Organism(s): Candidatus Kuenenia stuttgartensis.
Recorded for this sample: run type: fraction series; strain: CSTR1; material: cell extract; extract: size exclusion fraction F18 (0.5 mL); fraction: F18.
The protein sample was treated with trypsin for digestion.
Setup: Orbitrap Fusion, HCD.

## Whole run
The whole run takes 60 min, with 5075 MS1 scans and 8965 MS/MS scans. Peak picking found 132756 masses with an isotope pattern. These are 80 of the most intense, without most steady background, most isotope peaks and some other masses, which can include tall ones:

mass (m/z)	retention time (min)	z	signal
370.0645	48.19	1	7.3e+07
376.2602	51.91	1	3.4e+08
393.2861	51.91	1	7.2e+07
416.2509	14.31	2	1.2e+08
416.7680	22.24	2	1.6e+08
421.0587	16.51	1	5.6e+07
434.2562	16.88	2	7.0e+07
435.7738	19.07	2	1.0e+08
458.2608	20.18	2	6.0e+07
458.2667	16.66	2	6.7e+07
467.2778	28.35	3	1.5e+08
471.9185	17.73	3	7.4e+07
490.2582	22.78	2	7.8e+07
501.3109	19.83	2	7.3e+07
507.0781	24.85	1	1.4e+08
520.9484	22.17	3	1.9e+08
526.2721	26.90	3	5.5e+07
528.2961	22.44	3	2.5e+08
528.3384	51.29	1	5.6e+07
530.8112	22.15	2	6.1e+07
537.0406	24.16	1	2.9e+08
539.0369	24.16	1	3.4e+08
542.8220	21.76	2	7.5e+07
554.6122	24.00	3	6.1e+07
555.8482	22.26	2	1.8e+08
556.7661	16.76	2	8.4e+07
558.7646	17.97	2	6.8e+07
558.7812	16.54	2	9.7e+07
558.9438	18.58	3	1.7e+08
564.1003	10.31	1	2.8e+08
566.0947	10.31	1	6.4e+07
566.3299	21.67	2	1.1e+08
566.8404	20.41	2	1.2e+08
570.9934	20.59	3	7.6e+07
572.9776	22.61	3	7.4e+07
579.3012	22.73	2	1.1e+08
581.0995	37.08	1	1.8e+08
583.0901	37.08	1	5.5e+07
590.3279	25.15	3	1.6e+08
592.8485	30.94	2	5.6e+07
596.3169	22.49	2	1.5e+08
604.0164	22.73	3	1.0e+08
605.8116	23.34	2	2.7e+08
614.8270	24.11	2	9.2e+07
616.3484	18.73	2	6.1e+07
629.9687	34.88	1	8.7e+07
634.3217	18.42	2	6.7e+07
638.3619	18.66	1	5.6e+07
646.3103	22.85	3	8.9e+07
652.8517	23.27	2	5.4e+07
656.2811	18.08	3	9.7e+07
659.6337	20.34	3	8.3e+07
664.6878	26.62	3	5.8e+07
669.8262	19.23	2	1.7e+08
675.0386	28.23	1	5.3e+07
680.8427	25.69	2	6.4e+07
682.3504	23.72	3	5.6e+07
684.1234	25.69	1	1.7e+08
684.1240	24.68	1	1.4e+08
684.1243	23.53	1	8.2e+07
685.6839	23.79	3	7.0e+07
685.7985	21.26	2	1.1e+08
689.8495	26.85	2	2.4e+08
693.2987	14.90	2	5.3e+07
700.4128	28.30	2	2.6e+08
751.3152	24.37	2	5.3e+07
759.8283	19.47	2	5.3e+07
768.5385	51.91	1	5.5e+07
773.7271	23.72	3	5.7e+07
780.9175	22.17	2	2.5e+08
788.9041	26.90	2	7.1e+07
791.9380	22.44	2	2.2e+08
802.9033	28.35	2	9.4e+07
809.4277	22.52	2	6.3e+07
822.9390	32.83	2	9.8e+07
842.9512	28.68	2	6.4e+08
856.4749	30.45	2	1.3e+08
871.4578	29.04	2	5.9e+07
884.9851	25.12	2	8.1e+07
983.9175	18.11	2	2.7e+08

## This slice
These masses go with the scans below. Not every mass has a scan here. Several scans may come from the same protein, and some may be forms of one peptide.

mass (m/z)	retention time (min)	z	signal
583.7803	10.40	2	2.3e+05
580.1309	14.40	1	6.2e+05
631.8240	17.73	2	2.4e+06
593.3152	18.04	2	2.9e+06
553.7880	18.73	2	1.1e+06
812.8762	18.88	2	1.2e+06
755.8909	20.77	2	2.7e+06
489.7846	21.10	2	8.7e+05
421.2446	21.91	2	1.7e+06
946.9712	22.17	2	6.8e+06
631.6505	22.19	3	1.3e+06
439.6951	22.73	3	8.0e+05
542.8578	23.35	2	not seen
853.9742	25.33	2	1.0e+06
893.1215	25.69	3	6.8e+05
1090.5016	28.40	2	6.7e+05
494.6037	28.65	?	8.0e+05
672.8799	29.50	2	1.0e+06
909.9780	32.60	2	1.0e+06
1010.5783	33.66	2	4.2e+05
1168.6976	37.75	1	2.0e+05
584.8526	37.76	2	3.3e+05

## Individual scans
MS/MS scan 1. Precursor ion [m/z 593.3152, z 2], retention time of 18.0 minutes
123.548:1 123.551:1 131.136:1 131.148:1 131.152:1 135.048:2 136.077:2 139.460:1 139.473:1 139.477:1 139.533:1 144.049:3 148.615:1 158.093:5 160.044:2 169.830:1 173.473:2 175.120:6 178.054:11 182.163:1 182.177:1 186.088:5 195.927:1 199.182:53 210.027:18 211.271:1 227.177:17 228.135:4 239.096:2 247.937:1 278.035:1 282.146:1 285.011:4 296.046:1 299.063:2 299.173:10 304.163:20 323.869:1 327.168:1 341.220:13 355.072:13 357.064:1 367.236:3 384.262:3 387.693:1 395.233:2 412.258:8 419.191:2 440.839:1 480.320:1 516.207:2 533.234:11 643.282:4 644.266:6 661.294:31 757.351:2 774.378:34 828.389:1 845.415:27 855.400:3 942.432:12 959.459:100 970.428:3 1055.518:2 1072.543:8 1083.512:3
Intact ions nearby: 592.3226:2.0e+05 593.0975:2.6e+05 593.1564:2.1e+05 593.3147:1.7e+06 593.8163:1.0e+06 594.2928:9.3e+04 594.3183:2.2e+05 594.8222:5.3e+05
Fragment matches: y1+ +R at 175.120, y2+ +E at 304.163, y3+ +D at 419.191, y4+ +N at 533.234, y5+ +Q at 661.294, y6+ +L at 774.378, y6++ at 387.693, y7+ +A at 845.415, y8+ +N at 959.459, y9+ +I at 1072.543, b2+ +II at 227.177, b3+ +N at 341.220, b4+ +A at 412.258, y1-NH3+ at 158.093, y4-NH3+ at 516.207, y5-H2O+ at 643.282, y5-NH3+ at 644.266, y6-NH3+ at 757.351, y7-NH3+ at 828.389, y8-NH3+ at 942.432, y9-NH3+ at 1055.518, b4-NH3+ at 395.233, a2+ at 199.182, a4+ at 384.262, internal NA at 186.088, internal IN at 228.135, internal INA at 299.173
Top hit: IINALQNDER
Probability: 0.99

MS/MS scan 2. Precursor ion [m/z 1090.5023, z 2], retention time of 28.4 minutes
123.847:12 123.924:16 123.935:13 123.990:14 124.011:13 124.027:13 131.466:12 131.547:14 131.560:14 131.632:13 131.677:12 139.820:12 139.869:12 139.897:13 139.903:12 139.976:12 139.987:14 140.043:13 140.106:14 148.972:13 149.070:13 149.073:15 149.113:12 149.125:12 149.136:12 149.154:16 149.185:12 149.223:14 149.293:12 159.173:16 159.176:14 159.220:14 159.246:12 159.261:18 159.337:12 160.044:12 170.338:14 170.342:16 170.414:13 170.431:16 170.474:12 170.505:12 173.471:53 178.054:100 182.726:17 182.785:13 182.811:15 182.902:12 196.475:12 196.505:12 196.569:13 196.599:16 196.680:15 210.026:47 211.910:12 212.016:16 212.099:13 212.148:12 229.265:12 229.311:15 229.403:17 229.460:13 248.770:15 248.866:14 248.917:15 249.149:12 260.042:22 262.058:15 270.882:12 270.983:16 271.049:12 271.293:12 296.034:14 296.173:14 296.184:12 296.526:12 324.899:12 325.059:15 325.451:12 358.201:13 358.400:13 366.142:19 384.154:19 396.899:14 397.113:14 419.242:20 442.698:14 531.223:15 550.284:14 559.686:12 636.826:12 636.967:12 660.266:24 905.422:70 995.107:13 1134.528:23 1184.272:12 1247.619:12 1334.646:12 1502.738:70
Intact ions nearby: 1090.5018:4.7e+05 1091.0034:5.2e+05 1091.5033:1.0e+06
Fragment matches: y3+ +PFR at 419.242, y4+ +M at 550.284, y7+ +PEE at 905.422, y9+ +TQ at 1134.528, y10+ +L at 1247.619, y11+ +S at 1334.646, y13+ +PA at 1502.738, b5-H2O+ at 384.154, b6-H2O+ at 531.223, b7-H2O+ at 660.266
Top hit: EGGTGFEPASLTQPEEMPFR
Probability: 0.90

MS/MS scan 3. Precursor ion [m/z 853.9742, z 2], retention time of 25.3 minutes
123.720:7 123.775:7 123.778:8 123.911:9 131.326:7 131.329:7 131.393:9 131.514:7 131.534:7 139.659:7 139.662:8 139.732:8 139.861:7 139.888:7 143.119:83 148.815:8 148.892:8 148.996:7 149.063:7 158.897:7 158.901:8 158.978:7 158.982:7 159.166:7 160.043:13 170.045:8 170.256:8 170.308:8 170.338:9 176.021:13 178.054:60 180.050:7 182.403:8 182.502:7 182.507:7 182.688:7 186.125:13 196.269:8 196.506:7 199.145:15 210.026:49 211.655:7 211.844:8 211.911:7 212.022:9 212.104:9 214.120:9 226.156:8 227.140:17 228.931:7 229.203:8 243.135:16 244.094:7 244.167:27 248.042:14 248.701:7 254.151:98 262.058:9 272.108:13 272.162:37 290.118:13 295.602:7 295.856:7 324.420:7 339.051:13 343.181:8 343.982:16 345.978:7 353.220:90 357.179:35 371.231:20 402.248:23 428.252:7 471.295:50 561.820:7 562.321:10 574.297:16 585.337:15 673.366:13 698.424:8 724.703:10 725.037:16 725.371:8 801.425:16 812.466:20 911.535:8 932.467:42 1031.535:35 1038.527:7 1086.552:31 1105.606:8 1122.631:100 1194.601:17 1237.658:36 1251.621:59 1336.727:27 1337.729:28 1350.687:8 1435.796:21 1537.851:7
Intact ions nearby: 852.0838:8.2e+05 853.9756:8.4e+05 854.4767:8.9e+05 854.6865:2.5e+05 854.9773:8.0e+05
Fragment matches: y4+ at 471.295, y5+ +N at 585.337, y6+ +L at 698.424, y7+ +N at 812.466, y8+ +V at 911.535, y10++ +PN at 561.820, y11+ +D at 1237.658, y12+ +V at 1336.727, y13+ +V at 1435.796, b2+ +(cam)-IT at 272.162, b3+ +V at 371.231, b2-H2O+ at 254.151, b3-H2O+ at 353.220, a1+ at 143.119, a2+ at 244.167, y12+ isotope at 1337.729
Top hit: (cam)-ITVVDPNVNLNPNLK
Probability: 0.65

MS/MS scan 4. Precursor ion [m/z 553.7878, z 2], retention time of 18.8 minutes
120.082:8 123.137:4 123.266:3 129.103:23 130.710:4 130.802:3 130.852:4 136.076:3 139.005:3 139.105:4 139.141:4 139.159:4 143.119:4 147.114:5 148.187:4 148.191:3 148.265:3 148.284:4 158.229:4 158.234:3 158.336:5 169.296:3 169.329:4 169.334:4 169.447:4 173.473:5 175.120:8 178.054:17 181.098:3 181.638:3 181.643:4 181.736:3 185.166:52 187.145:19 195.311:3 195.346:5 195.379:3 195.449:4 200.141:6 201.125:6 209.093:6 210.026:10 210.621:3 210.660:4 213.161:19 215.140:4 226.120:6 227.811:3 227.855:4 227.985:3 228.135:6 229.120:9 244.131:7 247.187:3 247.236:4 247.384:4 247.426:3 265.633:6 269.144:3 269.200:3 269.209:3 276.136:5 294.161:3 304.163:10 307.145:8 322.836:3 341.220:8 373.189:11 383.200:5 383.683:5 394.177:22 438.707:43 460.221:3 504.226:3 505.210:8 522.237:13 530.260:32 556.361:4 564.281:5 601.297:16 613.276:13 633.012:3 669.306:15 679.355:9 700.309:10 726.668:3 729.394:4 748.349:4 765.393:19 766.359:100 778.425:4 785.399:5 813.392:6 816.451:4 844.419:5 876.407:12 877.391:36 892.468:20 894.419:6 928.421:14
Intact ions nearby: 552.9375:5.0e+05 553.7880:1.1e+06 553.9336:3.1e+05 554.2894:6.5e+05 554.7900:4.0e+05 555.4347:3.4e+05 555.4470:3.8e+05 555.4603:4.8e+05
Fragment matches: y1+ +K at 147.114, y2+ +C(cam) at 307.145, y3+ +S at 394.177, y4+ +Q at 522.237, y5+ +F at 669.306, y6+ +P at 766.359, y6++ at 383.683, y7+ +Q at 894.419, b2+ +LV at 213.161, b3+ +Q at 341.220, y1-H2O+ at 129.103, y4-H2O+ at 504.226, y4-NH3+ at 505.210, y6-H2O+ at 748.349, y7-H2O+ at 876.407, y7-NH3+ at 877.391, y7-H2O++ at 438.707, a2+ at 185.166, internal VQ-CO at 200.141, internal QP at 226.120, internal VQ at 228.135, internal FQ at 276.136, internal QPF at 373.189, internal PFQS at 460.221, immonium F at 120.082
Top hit: LVQPFQSC(cam)K
Probability: 0.99

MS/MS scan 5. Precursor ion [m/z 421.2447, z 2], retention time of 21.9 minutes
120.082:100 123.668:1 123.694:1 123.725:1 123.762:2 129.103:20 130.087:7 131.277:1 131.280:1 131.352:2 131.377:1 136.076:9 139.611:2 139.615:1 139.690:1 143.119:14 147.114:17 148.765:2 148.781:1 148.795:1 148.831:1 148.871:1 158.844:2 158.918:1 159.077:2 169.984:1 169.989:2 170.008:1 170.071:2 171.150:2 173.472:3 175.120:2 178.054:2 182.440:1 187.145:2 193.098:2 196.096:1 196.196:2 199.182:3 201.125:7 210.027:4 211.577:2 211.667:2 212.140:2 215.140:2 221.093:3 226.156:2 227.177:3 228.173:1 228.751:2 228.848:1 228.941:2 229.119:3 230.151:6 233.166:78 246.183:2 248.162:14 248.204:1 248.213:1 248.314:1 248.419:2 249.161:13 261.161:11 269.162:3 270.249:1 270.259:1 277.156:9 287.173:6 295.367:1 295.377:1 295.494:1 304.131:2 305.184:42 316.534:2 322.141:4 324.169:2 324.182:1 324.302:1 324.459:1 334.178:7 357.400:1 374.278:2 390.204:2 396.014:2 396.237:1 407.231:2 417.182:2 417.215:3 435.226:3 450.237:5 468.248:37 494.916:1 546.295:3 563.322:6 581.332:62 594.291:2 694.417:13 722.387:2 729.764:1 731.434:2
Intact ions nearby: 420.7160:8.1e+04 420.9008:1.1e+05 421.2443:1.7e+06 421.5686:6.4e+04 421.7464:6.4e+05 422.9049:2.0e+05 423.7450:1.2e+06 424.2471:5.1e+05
Fragment matches: y1+ +K at 147.114, y2+ +T at 248.162, y3+ +G at 305.184, y4+ +Y at 468.248, y5+ +L at 581.332, y6+ +I at 694.417, b2+ +FI at 261.161, y1-H2O+ at 129.103, y1-NH3+ at 130.087, y2-H2O+ at 230.151, y3-H2O+ at 287.173, y4-H2O+ at 450.237, y5-H2O+ at 563.322, a2+ at 233.166, internal GT at 159.077, internal YG-CO at 193.098, internal IL-CO at 199.182, internal YG at 221.093, internal IL at 227.177, internal LY-CO at 249.161, internal LY at 277.156, internal YGT-H2O at 304.131, internal YGT at 322.141, internal LYG at 334.178, internal LYGT at 435.226, immonium F at 120.082, immonium Y at 136.076
Top hit: FILYGTK
Probability: 0.99

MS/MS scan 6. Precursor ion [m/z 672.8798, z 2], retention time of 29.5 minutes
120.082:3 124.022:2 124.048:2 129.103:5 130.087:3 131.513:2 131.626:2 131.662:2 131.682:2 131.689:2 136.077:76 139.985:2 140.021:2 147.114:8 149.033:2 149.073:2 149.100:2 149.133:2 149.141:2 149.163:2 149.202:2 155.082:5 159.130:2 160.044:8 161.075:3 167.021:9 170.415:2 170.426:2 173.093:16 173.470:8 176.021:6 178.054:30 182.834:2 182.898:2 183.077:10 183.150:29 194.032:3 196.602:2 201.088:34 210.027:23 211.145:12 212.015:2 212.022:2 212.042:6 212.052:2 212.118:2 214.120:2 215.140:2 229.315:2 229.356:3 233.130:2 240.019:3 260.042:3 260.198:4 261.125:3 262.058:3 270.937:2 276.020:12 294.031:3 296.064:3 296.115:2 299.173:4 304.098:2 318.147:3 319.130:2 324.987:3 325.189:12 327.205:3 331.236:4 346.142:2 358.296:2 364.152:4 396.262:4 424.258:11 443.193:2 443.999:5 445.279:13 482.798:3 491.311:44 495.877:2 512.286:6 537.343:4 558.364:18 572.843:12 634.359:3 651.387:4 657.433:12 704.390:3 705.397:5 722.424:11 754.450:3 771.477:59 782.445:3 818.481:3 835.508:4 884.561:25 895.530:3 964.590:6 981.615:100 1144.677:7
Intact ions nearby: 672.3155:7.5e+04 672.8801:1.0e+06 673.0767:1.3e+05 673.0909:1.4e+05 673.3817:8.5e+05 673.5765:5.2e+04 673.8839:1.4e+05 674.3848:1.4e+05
Fragment matches: y1+ +K at 147.114, y2+ +L at 260.198, y3+ +A at 331.236, y4+ +N at 445.279, y5+ +L at 558.364, y6+ +V at 657.433, y7+ +N at 771.477, y8+ +I at 884.561, y9+ +P at 981.615, y9++ at 491.311, y10+ +Y at 1144.677, y10++ at 572.843, b2+ +EA at 201.088, b3+ +Y at 364.152, y1-H2O+ at 129.103, y1-NH3+ at 130.087, y7-NH3+ at 754.450, y9-NH3+ at 964.590, y9-NH3++ at 482.798, b2-H2O+ at 183.077, b3-H2O+ at 346.142, b4-H2O+ at 443.193, a2+ at 173.093, internal PI-CO at 183.150, internal PI at 211.145, internal NV at 214.120, internal YP-CO at 233.130, internal YP at 261.125, internal LNA at 299.173, internal PIN at 325.189, internal INV at 327.205, internal PINV at 424.258, internal PINVL at 537.343, internal PINVLN at 651.387, immonium Y at 136.077
Top hit: EAYPINVLNALK
Probability: 0.99

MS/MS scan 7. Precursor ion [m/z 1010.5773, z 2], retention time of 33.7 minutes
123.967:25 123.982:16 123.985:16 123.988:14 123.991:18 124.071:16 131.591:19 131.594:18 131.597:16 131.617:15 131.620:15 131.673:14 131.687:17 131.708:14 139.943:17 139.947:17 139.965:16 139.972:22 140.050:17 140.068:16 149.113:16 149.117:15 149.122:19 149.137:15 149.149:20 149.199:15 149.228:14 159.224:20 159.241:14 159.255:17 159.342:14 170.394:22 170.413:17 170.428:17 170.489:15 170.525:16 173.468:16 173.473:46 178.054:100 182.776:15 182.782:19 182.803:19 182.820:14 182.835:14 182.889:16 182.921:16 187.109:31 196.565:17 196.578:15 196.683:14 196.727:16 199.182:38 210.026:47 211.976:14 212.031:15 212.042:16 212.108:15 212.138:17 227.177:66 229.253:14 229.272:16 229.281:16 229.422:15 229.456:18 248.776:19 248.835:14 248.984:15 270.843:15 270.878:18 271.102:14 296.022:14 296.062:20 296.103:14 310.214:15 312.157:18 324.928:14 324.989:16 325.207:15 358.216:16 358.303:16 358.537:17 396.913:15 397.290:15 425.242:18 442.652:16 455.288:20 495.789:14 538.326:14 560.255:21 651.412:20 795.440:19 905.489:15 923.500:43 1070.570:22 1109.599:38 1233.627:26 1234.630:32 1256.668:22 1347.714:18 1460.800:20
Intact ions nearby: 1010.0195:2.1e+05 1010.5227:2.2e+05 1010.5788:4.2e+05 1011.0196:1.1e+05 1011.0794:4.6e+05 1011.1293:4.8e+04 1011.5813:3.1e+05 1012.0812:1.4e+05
Fragment matches: nothing assigned
Top hit: no confident match

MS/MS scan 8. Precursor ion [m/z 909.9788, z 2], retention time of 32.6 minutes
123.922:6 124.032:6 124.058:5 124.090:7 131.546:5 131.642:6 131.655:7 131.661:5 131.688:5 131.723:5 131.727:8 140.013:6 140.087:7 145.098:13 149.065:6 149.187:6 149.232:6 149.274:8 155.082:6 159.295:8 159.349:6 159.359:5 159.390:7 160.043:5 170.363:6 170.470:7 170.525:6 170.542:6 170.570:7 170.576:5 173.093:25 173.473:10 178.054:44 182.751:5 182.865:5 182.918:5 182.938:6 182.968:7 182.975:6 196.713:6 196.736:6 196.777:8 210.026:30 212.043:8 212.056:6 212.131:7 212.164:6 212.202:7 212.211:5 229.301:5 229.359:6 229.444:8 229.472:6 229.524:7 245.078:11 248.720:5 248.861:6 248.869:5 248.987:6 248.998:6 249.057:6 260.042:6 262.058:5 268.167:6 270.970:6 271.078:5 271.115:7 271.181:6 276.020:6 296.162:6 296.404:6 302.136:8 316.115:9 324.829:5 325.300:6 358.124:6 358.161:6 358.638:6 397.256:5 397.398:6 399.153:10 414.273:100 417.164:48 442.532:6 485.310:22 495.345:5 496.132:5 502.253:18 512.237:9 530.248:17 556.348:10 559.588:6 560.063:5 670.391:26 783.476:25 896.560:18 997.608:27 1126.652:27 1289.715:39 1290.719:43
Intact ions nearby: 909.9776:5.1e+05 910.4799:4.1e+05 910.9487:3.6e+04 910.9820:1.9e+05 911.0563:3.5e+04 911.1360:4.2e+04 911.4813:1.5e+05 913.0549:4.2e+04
Fragment matches: y4+ at 414.273, y5+ +A at 485.310, y6+ +A at 556.348, y7+ +N at 670.391, y8+ +I at 783.476, y9+ +L at 896.560, y10+ +T at 997.608, y11+ +E at 1126.652, y12+ +Y at 1289.715, b2+ +TA at 173.093, b3+ +E at 302.136, b4+ +D at 417.164, b5+ +I at 530.248, b2-H2O+ at 155.082, b4-H2O+ at 399.153, b5-H2O+ at 512.237, a2+ at 145.098, a5+ at 502.253, internal ED at 245.078, internal PGI at 268.167, internal AED at 316.115, internal EDI at 358.161, y12+ isotope at 1290.719
Top hit: TAEDIYETLINAAPGIK
Probability: 0.99

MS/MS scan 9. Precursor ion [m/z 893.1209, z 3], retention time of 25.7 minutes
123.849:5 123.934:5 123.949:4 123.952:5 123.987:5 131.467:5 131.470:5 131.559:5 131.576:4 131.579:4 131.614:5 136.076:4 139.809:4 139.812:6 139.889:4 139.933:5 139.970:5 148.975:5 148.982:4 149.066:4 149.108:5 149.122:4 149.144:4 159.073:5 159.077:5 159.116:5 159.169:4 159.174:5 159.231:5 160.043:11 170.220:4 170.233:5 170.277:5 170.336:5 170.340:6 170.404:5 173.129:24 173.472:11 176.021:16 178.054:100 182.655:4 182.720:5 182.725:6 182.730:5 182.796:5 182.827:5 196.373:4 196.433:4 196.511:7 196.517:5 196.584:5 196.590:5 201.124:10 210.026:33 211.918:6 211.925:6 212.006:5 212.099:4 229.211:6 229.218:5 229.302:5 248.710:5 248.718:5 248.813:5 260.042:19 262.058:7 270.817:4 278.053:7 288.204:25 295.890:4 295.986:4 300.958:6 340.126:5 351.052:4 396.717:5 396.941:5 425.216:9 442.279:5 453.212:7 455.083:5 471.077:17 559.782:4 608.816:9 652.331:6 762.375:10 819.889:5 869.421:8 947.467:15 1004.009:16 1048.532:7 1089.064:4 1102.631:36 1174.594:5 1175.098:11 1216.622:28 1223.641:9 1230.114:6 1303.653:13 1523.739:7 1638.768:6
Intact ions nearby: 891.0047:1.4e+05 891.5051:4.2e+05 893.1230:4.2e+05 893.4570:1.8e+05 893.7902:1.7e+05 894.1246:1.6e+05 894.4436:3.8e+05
Fragment matches: y2+ +IR at 288.204, y9+ at 1048.532, y11+ +PA at 1216.622, y11++ at 608.816, y12+ +S at 1303.653, y12++ at 652.331, y14+ +GY at 1523.739, y14++ at 762.375, y15+ +D at 1638.768, y15++ at 819.889, y16++ +V at 869.421, y18++ +GV at 947.467, y19++ +I at 1004.009, y21++ +GI at 1089.064, y23++ +GN at 1174.594, b2+ +TV at 201.124, y24-NH3++ at 1230.114, a2+ at 173.129, immonium Y at 136.076, y23++ isotope at 1175.098
Top hit: TVQGNGIIGVVDGYSPAGTETEKDIR picked at isotope +1
Probability: 0.90

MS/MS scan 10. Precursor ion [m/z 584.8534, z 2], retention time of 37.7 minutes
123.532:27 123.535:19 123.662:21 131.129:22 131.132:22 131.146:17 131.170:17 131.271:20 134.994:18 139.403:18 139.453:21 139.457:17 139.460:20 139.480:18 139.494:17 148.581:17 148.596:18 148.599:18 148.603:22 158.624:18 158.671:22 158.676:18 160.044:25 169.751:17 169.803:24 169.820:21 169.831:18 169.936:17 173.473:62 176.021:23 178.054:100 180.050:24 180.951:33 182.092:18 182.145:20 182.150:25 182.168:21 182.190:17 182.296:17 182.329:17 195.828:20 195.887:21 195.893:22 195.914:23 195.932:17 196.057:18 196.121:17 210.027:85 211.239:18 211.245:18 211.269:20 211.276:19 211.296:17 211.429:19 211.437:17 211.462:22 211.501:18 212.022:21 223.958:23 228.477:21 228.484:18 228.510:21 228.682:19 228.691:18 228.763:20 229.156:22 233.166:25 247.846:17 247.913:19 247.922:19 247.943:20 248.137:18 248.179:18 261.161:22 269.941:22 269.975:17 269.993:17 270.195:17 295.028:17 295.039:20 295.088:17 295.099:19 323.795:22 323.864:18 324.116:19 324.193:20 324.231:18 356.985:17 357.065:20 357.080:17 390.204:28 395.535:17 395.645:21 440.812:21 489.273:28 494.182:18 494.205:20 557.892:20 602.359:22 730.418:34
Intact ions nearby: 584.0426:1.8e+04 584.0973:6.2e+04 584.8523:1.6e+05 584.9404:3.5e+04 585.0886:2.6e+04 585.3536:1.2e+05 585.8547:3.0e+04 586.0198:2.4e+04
Fragment matches: y2+ +LP at 229.156, b2+ +FL at 261.161, b3+ +E at 390.204, b4+ +V at 489.273, b5+ +I at 602.359, b6+ +Q at 730.418, y3-H2O+ at 324.231, a2+ at 233.166
Top hit: FLEVIQPLLP
Probability: 0.90

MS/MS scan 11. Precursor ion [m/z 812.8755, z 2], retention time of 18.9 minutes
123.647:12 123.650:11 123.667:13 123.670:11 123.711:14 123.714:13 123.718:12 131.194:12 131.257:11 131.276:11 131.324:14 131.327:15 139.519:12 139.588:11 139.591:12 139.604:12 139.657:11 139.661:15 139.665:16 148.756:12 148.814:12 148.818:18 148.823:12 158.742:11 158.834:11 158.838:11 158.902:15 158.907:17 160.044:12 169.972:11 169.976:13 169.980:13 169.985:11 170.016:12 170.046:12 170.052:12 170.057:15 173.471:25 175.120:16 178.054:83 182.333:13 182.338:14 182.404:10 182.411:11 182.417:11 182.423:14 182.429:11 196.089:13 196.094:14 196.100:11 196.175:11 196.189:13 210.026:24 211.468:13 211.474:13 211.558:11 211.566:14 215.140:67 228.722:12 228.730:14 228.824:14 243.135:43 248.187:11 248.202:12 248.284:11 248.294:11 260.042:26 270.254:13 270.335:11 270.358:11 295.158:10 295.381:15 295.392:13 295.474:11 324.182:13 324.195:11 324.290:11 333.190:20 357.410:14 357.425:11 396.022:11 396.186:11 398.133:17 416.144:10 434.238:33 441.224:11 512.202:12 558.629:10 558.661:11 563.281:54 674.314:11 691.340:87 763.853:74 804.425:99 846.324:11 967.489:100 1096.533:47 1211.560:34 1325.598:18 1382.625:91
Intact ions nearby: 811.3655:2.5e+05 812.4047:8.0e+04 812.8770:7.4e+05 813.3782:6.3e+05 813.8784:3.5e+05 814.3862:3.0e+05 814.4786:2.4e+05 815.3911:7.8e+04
Fragment matches: y1+ +R at 175.120, y3+ +SA at 333.190, y4+ +T at 434.238, y5+ +E at 563.281, y6+ +Q at 691.340, y7+ +L at 804.425, y8+ +Y at 967.489, y9+ +E at 1096.533, y10+ +D at 1211.560, y11+ +N at 1325.598, y12+ +G at 1382.625, b2+ +IE at 243.135, y6-NH3+ at 674.314, b4-H2O+ at 396.186, b5-NH3+ at 512.202, a2+ at 215.140, internal EGND at 416.144
Top hit: IEGNDEYLQETSAR
Probability: 0.99

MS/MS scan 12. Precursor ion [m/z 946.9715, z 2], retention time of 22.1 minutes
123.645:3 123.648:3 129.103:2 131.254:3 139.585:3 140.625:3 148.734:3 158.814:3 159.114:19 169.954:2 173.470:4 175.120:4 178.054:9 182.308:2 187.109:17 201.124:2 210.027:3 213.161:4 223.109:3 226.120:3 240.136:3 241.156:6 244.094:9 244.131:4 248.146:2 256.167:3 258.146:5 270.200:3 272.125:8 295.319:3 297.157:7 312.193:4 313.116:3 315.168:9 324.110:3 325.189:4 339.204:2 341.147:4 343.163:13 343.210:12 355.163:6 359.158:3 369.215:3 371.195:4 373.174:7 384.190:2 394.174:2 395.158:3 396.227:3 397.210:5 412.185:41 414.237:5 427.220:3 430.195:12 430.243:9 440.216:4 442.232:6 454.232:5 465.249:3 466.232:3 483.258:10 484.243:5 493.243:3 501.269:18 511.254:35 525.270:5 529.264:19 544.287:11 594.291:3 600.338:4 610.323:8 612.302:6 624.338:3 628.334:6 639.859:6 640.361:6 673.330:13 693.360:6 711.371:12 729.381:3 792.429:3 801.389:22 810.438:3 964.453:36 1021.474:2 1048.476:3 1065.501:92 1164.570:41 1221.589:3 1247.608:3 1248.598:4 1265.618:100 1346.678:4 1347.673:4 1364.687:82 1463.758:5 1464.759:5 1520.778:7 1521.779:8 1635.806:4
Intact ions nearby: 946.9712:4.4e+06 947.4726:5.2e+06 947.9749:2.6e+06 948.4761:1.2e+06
Fragment matches: y1+ +R at 175.120, y3+ +PA at 343.210, y4+ +S at 430.243, y5+ +N at 544.287, y6+ +E at 673.330, y7+ +Q at 801.389, y8+ +Y at 964.453, y9+ +T at 1065.501, y10+ +V at 1164.570, y11+ +T at 1265.618, y12+ +V at 1364.687, y13+ +V at 1463.758, y14+ +G at 1520.778, y15+ +D at 1635.806, b2+ +SV at 187.109, b3+ +A at 258.146, b4+ +D at 373.174, b5+ +G at 430.195, b6+ +V at 529.264, b7+ +V at 628.334, b8+ +T at 729.381, y9-NH3+ at 1048.476, y11-H2O+ at 1247.608, y11-NH3+ at 1248.598, y12-H2O+ at 1346.678, b3-H2O+ at 240.136, b4-H2O+ at 355.163, b5-H2O+ at 412.185, b6-H2O+ at 511.254, b7-H2O+ at 610.323, b8-H2O+ at 711.371, b9-H2O+ at 810.438, a2+ at 159.114, a6+ at 501.269, a7+ at 600.338, internal VT at 201.124, internal EN at 244.094, internal GVV at 256.167, internal DGV at 272.125, internal VADG at 343.163, internal DGVV at 371.195, y12-H2O+ isotope at 1347.673, y13+ isotope at 1464.759, y14+ isotope at 1521.779
Top hit: SVADGVVTVTYQENSPAR
Probability: 0.99

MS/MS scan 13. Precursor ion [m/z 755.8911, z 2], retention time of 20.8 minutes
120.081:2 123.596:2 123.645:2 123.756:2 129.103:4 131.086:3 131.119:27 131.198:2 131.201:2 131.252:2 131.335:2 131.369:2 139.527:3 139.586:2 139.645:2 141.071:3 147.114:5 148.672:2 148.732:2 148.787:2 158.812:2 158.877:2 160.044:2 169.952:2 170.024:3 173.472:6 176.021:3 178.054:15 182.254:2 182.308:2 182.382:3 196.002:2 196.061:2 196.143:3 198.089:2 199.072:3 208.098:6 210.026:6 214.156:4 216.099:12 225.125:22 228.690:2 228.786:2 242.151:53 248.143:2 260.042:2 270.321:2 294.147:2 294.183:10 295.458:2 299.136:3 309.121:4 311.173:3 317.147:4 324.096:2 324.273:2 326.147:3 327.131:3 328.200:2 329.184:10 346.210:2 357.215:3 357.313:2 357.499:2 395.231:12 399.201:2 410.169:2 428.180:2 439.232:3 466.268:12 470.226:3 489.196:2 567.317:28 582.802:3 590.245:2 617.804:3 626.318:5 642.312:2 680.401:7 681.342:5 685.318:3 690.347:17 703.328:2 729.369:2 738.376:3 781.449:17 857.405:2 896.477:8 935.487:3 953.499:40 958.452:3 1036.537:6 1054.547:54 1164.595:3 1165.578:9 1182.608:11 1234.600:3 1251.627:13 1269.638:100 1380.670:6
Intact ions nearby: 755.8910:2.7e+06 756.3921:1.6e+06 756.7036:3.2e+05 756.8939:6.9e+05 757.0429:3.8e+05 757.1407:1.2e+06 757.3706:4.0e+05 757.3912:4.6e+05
Fragment matches: y1+ +K at 147.114, y2+ +F at 294.183, y3+ +T at 395.231, y4+ +A at 466.268, y5+ +T at 567.317, y6+ +I at 680.401, y7+ +T at 781.449, y8+ +D at 896.477, y9+ +G at 953.499, y10+ +T at 1054.547, y11+ +Q at 1182.608, y12+ +S at 1269.638, b2+ +IQ at 242.151, b3+ +S at 329.184, y1-H2O+ at 129.103, y9-H2O+ at 935.487, y10-H2O+ at 1036.537, y11-H2O+ at 1164.595, y11-NH3+ at 1165.578, y11-H2O++ at 582.802, y12-H2O+ at 1251.627, y12-H2O++ at 626.318, y13-NH3+ at 1380.670, y13-H2O++ at 690.347, b2-NH3+ at 225.125, b3-H2O+ at 311.173, b4-H2O+ at 439.232, a2+ at 214.156, internal QS-H2O at 198.089, internal QS at 216.099, internal SQT-H2O at 299.136, internal SQT at 317.147, immonium F at 120.081
Top hit: IQSQTGDTITATFK
Probability: 0.99

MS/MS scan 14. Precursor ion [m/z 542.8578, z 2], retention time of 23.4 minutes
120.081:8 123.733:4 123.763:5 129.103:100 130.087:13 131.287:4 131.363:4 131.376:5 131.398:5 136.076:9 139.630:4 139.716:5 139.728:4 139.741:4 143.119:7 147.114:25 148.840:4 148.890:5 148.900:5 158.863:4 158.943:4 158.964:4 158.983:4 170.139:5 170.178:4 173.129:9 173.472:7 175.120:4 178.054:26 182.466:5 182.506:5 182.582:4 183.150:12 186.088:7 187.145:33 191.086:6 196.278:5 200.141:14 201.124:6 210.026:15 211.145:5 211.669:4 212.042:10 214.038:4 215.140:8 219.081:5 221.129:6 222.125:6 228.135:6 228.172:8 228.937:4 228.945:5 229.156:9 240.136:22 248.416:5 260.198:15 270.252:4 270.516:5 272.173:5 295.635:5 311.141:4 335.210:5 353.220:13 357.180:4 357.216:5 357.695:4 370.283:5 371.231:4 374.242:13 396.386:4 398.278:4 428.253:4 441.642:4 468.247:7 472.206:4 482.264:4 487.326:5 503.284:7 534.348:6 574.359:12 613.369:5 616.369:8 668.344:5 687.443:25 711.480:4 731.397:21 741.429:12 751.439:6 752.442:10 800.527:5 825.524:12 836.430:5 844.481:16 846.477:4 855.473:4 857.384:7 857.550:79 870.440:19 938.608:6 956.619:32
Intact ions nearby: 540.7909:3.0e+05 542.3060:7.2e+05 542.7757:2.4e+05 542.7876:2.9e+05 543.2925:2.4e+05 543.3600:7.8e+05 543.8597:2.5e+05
Fragment matches: y1+ +K at 147.114, y2+ +I at 260.198, y3+ +N at 374.242, y4+ +I at 487.326, y5+ +S at 574.359, y6+ +L at 687.443, y7+ +I at 800.527, y8+ +G at 857.550, y9+ +V at 956.619, b2+ +KV at 228.172, b4+ +GI at 398.278, b7+ +LSI at 711.480, b8+ +N at 825.524, b9+ +I at 938.608, y1-H2O+ at 129.103, y1-NH3+ at 130.087, y3-NH3+ at 357.216, b2-NH3+ at 211.145, a4+ at 370.283, p-NH3++ at 534.348, internal GILS at 371.231, internal LSIN at 428.253
Top hit: KVGILSINIK
Probability: 0.99

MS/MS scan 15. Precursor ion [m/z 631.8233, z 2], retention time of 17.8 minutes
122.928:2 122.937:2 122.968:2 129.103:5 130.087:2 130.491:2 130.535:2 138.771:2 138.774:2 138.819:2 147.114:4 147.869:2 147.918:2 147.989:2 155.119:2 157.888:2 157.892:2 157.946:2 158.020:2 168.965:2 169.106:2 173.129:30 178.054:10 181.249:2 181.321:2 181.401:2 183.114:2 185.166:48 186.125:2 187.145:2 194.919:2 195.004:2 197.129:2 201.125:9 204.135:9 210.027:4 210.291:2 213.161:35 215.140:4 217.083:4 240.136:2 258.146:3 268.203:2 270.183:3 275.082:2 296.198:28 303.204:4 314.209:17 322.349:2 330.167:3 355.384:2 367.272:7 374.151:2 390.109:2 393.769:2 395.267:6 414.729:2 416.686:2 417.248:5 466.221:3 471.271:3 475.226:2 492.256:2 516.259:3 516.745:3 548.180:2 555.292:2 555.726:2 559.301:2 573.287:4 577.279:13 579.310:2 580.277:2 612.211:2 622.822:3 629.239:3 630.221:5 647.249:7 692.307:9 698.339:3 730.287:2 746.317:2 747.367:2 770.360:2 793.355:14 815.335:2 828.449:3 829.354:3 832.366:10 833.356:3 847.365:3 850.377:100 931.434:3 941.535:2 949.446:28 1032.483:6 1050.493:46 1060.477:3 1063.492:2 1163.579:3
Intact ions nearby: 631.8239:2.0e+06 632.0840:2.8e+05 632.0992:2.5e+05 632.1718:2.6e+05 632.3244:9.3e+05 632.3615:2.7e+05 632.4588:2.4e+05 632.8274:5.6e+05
Fragment matches: y1+ +K at 147.114, y2+ +G at 204.135, y3+ +V at 303.204, y4+ +N at 417.248, y5+ +C(cam) at 577.279, y6+ +D at 692.307, y7+ +T at 793.355, y8+ +G at 850.377, y9+ +V at 949.446, y9++ at 475.226, y10+ +T at 1050.493, y11+ +L at 1163.579, b2+ +VL at 213.161, b3+ +T at 314.209, y1-H2O+ at 129.103, y1-NH3+ at 130.087, y2-H2O+ at 186.125, y8-H2O+ at 832.366, y8-NH3+ at 833.356, y8-H2O++ at 416.686, y9-H2O+ at 931.434, y9-H2O++ at 466.221, y10-H2O+ at 1032.483, y10-H2O++ at 516.745, y11-H2O++ at 573.287, b3-H2O+ at 296.198, b4-H2O+ at 395.267, a2+ at 185.166, p-H2O++ at 622.822, internal TV-CO at 173.129, internal TV-H2O at 183.114, internal LT-CO at 187.145, internal LT-H2O at 197.129, internal TV at 201.125, internal LT at 215.140, internal TD at 217.083, internal TVG-H2O at 240.136, internal TVG at 258.146, internal C(cam)N at 275.082, internal C(cam)NV at 374.151, internal DC(cam)N at 390.109
Top hit: VLTVGTDC(cam)NVGK
Probability: 0.99

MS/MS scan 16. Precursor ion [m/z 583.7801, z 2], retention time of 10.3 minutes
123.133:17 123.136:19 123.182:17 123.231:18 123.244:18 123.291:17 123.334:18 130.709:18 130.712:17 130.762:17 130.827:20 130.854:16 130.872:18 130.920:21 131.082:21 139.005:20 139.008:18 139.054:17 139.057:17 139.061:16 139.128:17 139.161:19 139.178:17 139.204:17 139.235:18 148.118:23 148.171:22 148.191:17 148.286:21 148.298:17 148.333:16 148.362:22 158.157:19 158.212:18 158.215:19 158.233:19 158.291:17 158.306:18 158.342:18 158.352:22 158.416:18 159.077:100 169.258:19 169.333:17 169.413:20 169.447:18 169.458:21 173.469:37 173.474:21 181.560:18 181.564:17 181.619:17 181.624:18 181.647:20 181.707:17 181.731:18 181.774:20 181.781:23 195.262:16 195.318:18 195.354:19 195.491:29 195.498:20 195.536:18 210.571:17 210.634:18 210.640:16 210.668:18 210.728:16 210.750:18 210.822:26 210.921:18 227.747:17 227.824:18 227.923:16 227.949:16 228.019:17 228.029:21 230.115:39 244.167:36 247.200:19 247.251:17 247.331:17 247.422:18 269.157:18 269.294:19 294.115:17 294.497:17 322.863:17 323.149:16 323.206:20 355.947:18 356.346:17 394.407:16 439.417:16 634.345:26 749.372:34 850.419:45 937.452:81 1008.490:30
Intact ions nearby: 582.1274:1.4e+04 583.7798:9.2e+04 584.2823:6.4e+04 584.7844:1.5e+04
Fragment matches: y2+ +PK at 244.167, y6+ at 634.345, y7+ +D at 749.372, y8+ +T at 850.419, y9+ +S at 937.452, y10+ +A at 1008.490, b2+ +TG at 159.077, b3+ +A at 230.115, a2+ at 131.082
Top hit: TGASTDSTTTPK
Probability: 0.99

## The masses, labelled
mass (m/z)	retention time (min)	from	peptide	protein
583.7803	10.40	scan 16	TGASTDSTTTPK	S-layer protein (A0A6G7GLF5)
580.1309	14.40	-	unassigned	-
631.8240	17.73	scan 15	VLTVGTDC(cam)NVGK	DUF1611 domain-containing protein (Q1Q7G7)
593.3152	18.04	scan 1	IINALQNDER	csdB
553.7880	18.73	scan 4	LVQPFQSC(cam)K	DUF1611 domain-containing protein (Q1Q7G7)
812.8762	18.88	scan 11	IEGNDEYLQETSAR	Adenosine specific kinase (Q1PXU4)
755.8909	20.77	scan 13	IQSQTGDTITATFK	S-layer protein (A0A6G7GLF5)
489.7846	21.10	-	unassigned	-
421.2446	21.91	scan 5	FILYGTK	csdB
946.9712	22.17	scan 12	SVADGVVTVTYQENSPAR	S-layer protein (A0A6G7GLF5)
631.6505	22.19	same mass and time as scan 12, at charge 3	SVADGVVTVTYQENSPAR	S-layer protein (A0A6G7GLF5)
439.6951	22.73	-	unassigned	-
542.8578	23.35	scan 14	KVGILSINIK	csdB
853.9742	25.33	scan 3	(cam)-ITVVDPNVNLNPNLK (uncertain)	S-layer protein (A0A6G7GLF5), if the peptide is right
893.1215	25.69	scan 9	TVQGNGIIGVVDGYSPAGTETEKDIR picked at isotope +1	Adenosine specific kinase (Q1PXU4)
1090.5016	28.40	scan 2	EGGTGFEPASLTQPEEMPFR	csdB
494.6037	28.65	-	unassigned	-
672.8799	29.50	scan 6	EAYPINVLNALK	Adenosine specific kinase (Q1PXU4)
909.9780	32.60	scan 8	TAEDIYETLINAAPGIK	Adenosine specific kinase (Q1PXU4)
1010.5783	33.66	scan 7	unassigned	-
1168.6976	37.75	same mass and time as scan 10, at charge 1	FLEVIQPLLP	DUF1611 domain-containing protein (Q1Q7G7)
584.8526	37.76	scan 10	FLEVIQPLLP	DUF1611 domain-containing protein (Q1Q7G7)

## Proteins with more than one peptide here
- Scans 1, 2, 5 and 14: 4 peptides of cysteine desulfurase (csdB, Q1Q0I8, Kuenenia stuttgartiensis). These scans cover residues 224-243, 283-299 and 304-313 of its 383 residues.
- Scans 4, 10 and 15: 3 peptides of DUF1611 domain-containing protein (KsCSTR_41130, Q1Q7G7, Kuenenia stuttgartiensis). These scans cover residues 155-166, 289-297 and 339-348 of its 348 residues.
- Scans 6, 8, 9 and 11: 4 peptides of Adenosine specific kinase (KsCSTR_03790, Q1PXU4, Kuenenia stuttgartiensis). These scans cover residues 27-43, 59-72, 89-100 and 123-148 of its 162 residues.
- Scans 12, 13 and 16: 3 peptides of S-layer protein (KsCSTR_09970, A0A6G7GLF5, Kuenenia stuttgartiensis). These scans cover residues 1093-1104, 1108-1125 and 1217-1230 of its 1563 residues. Scan 3 may belong here too.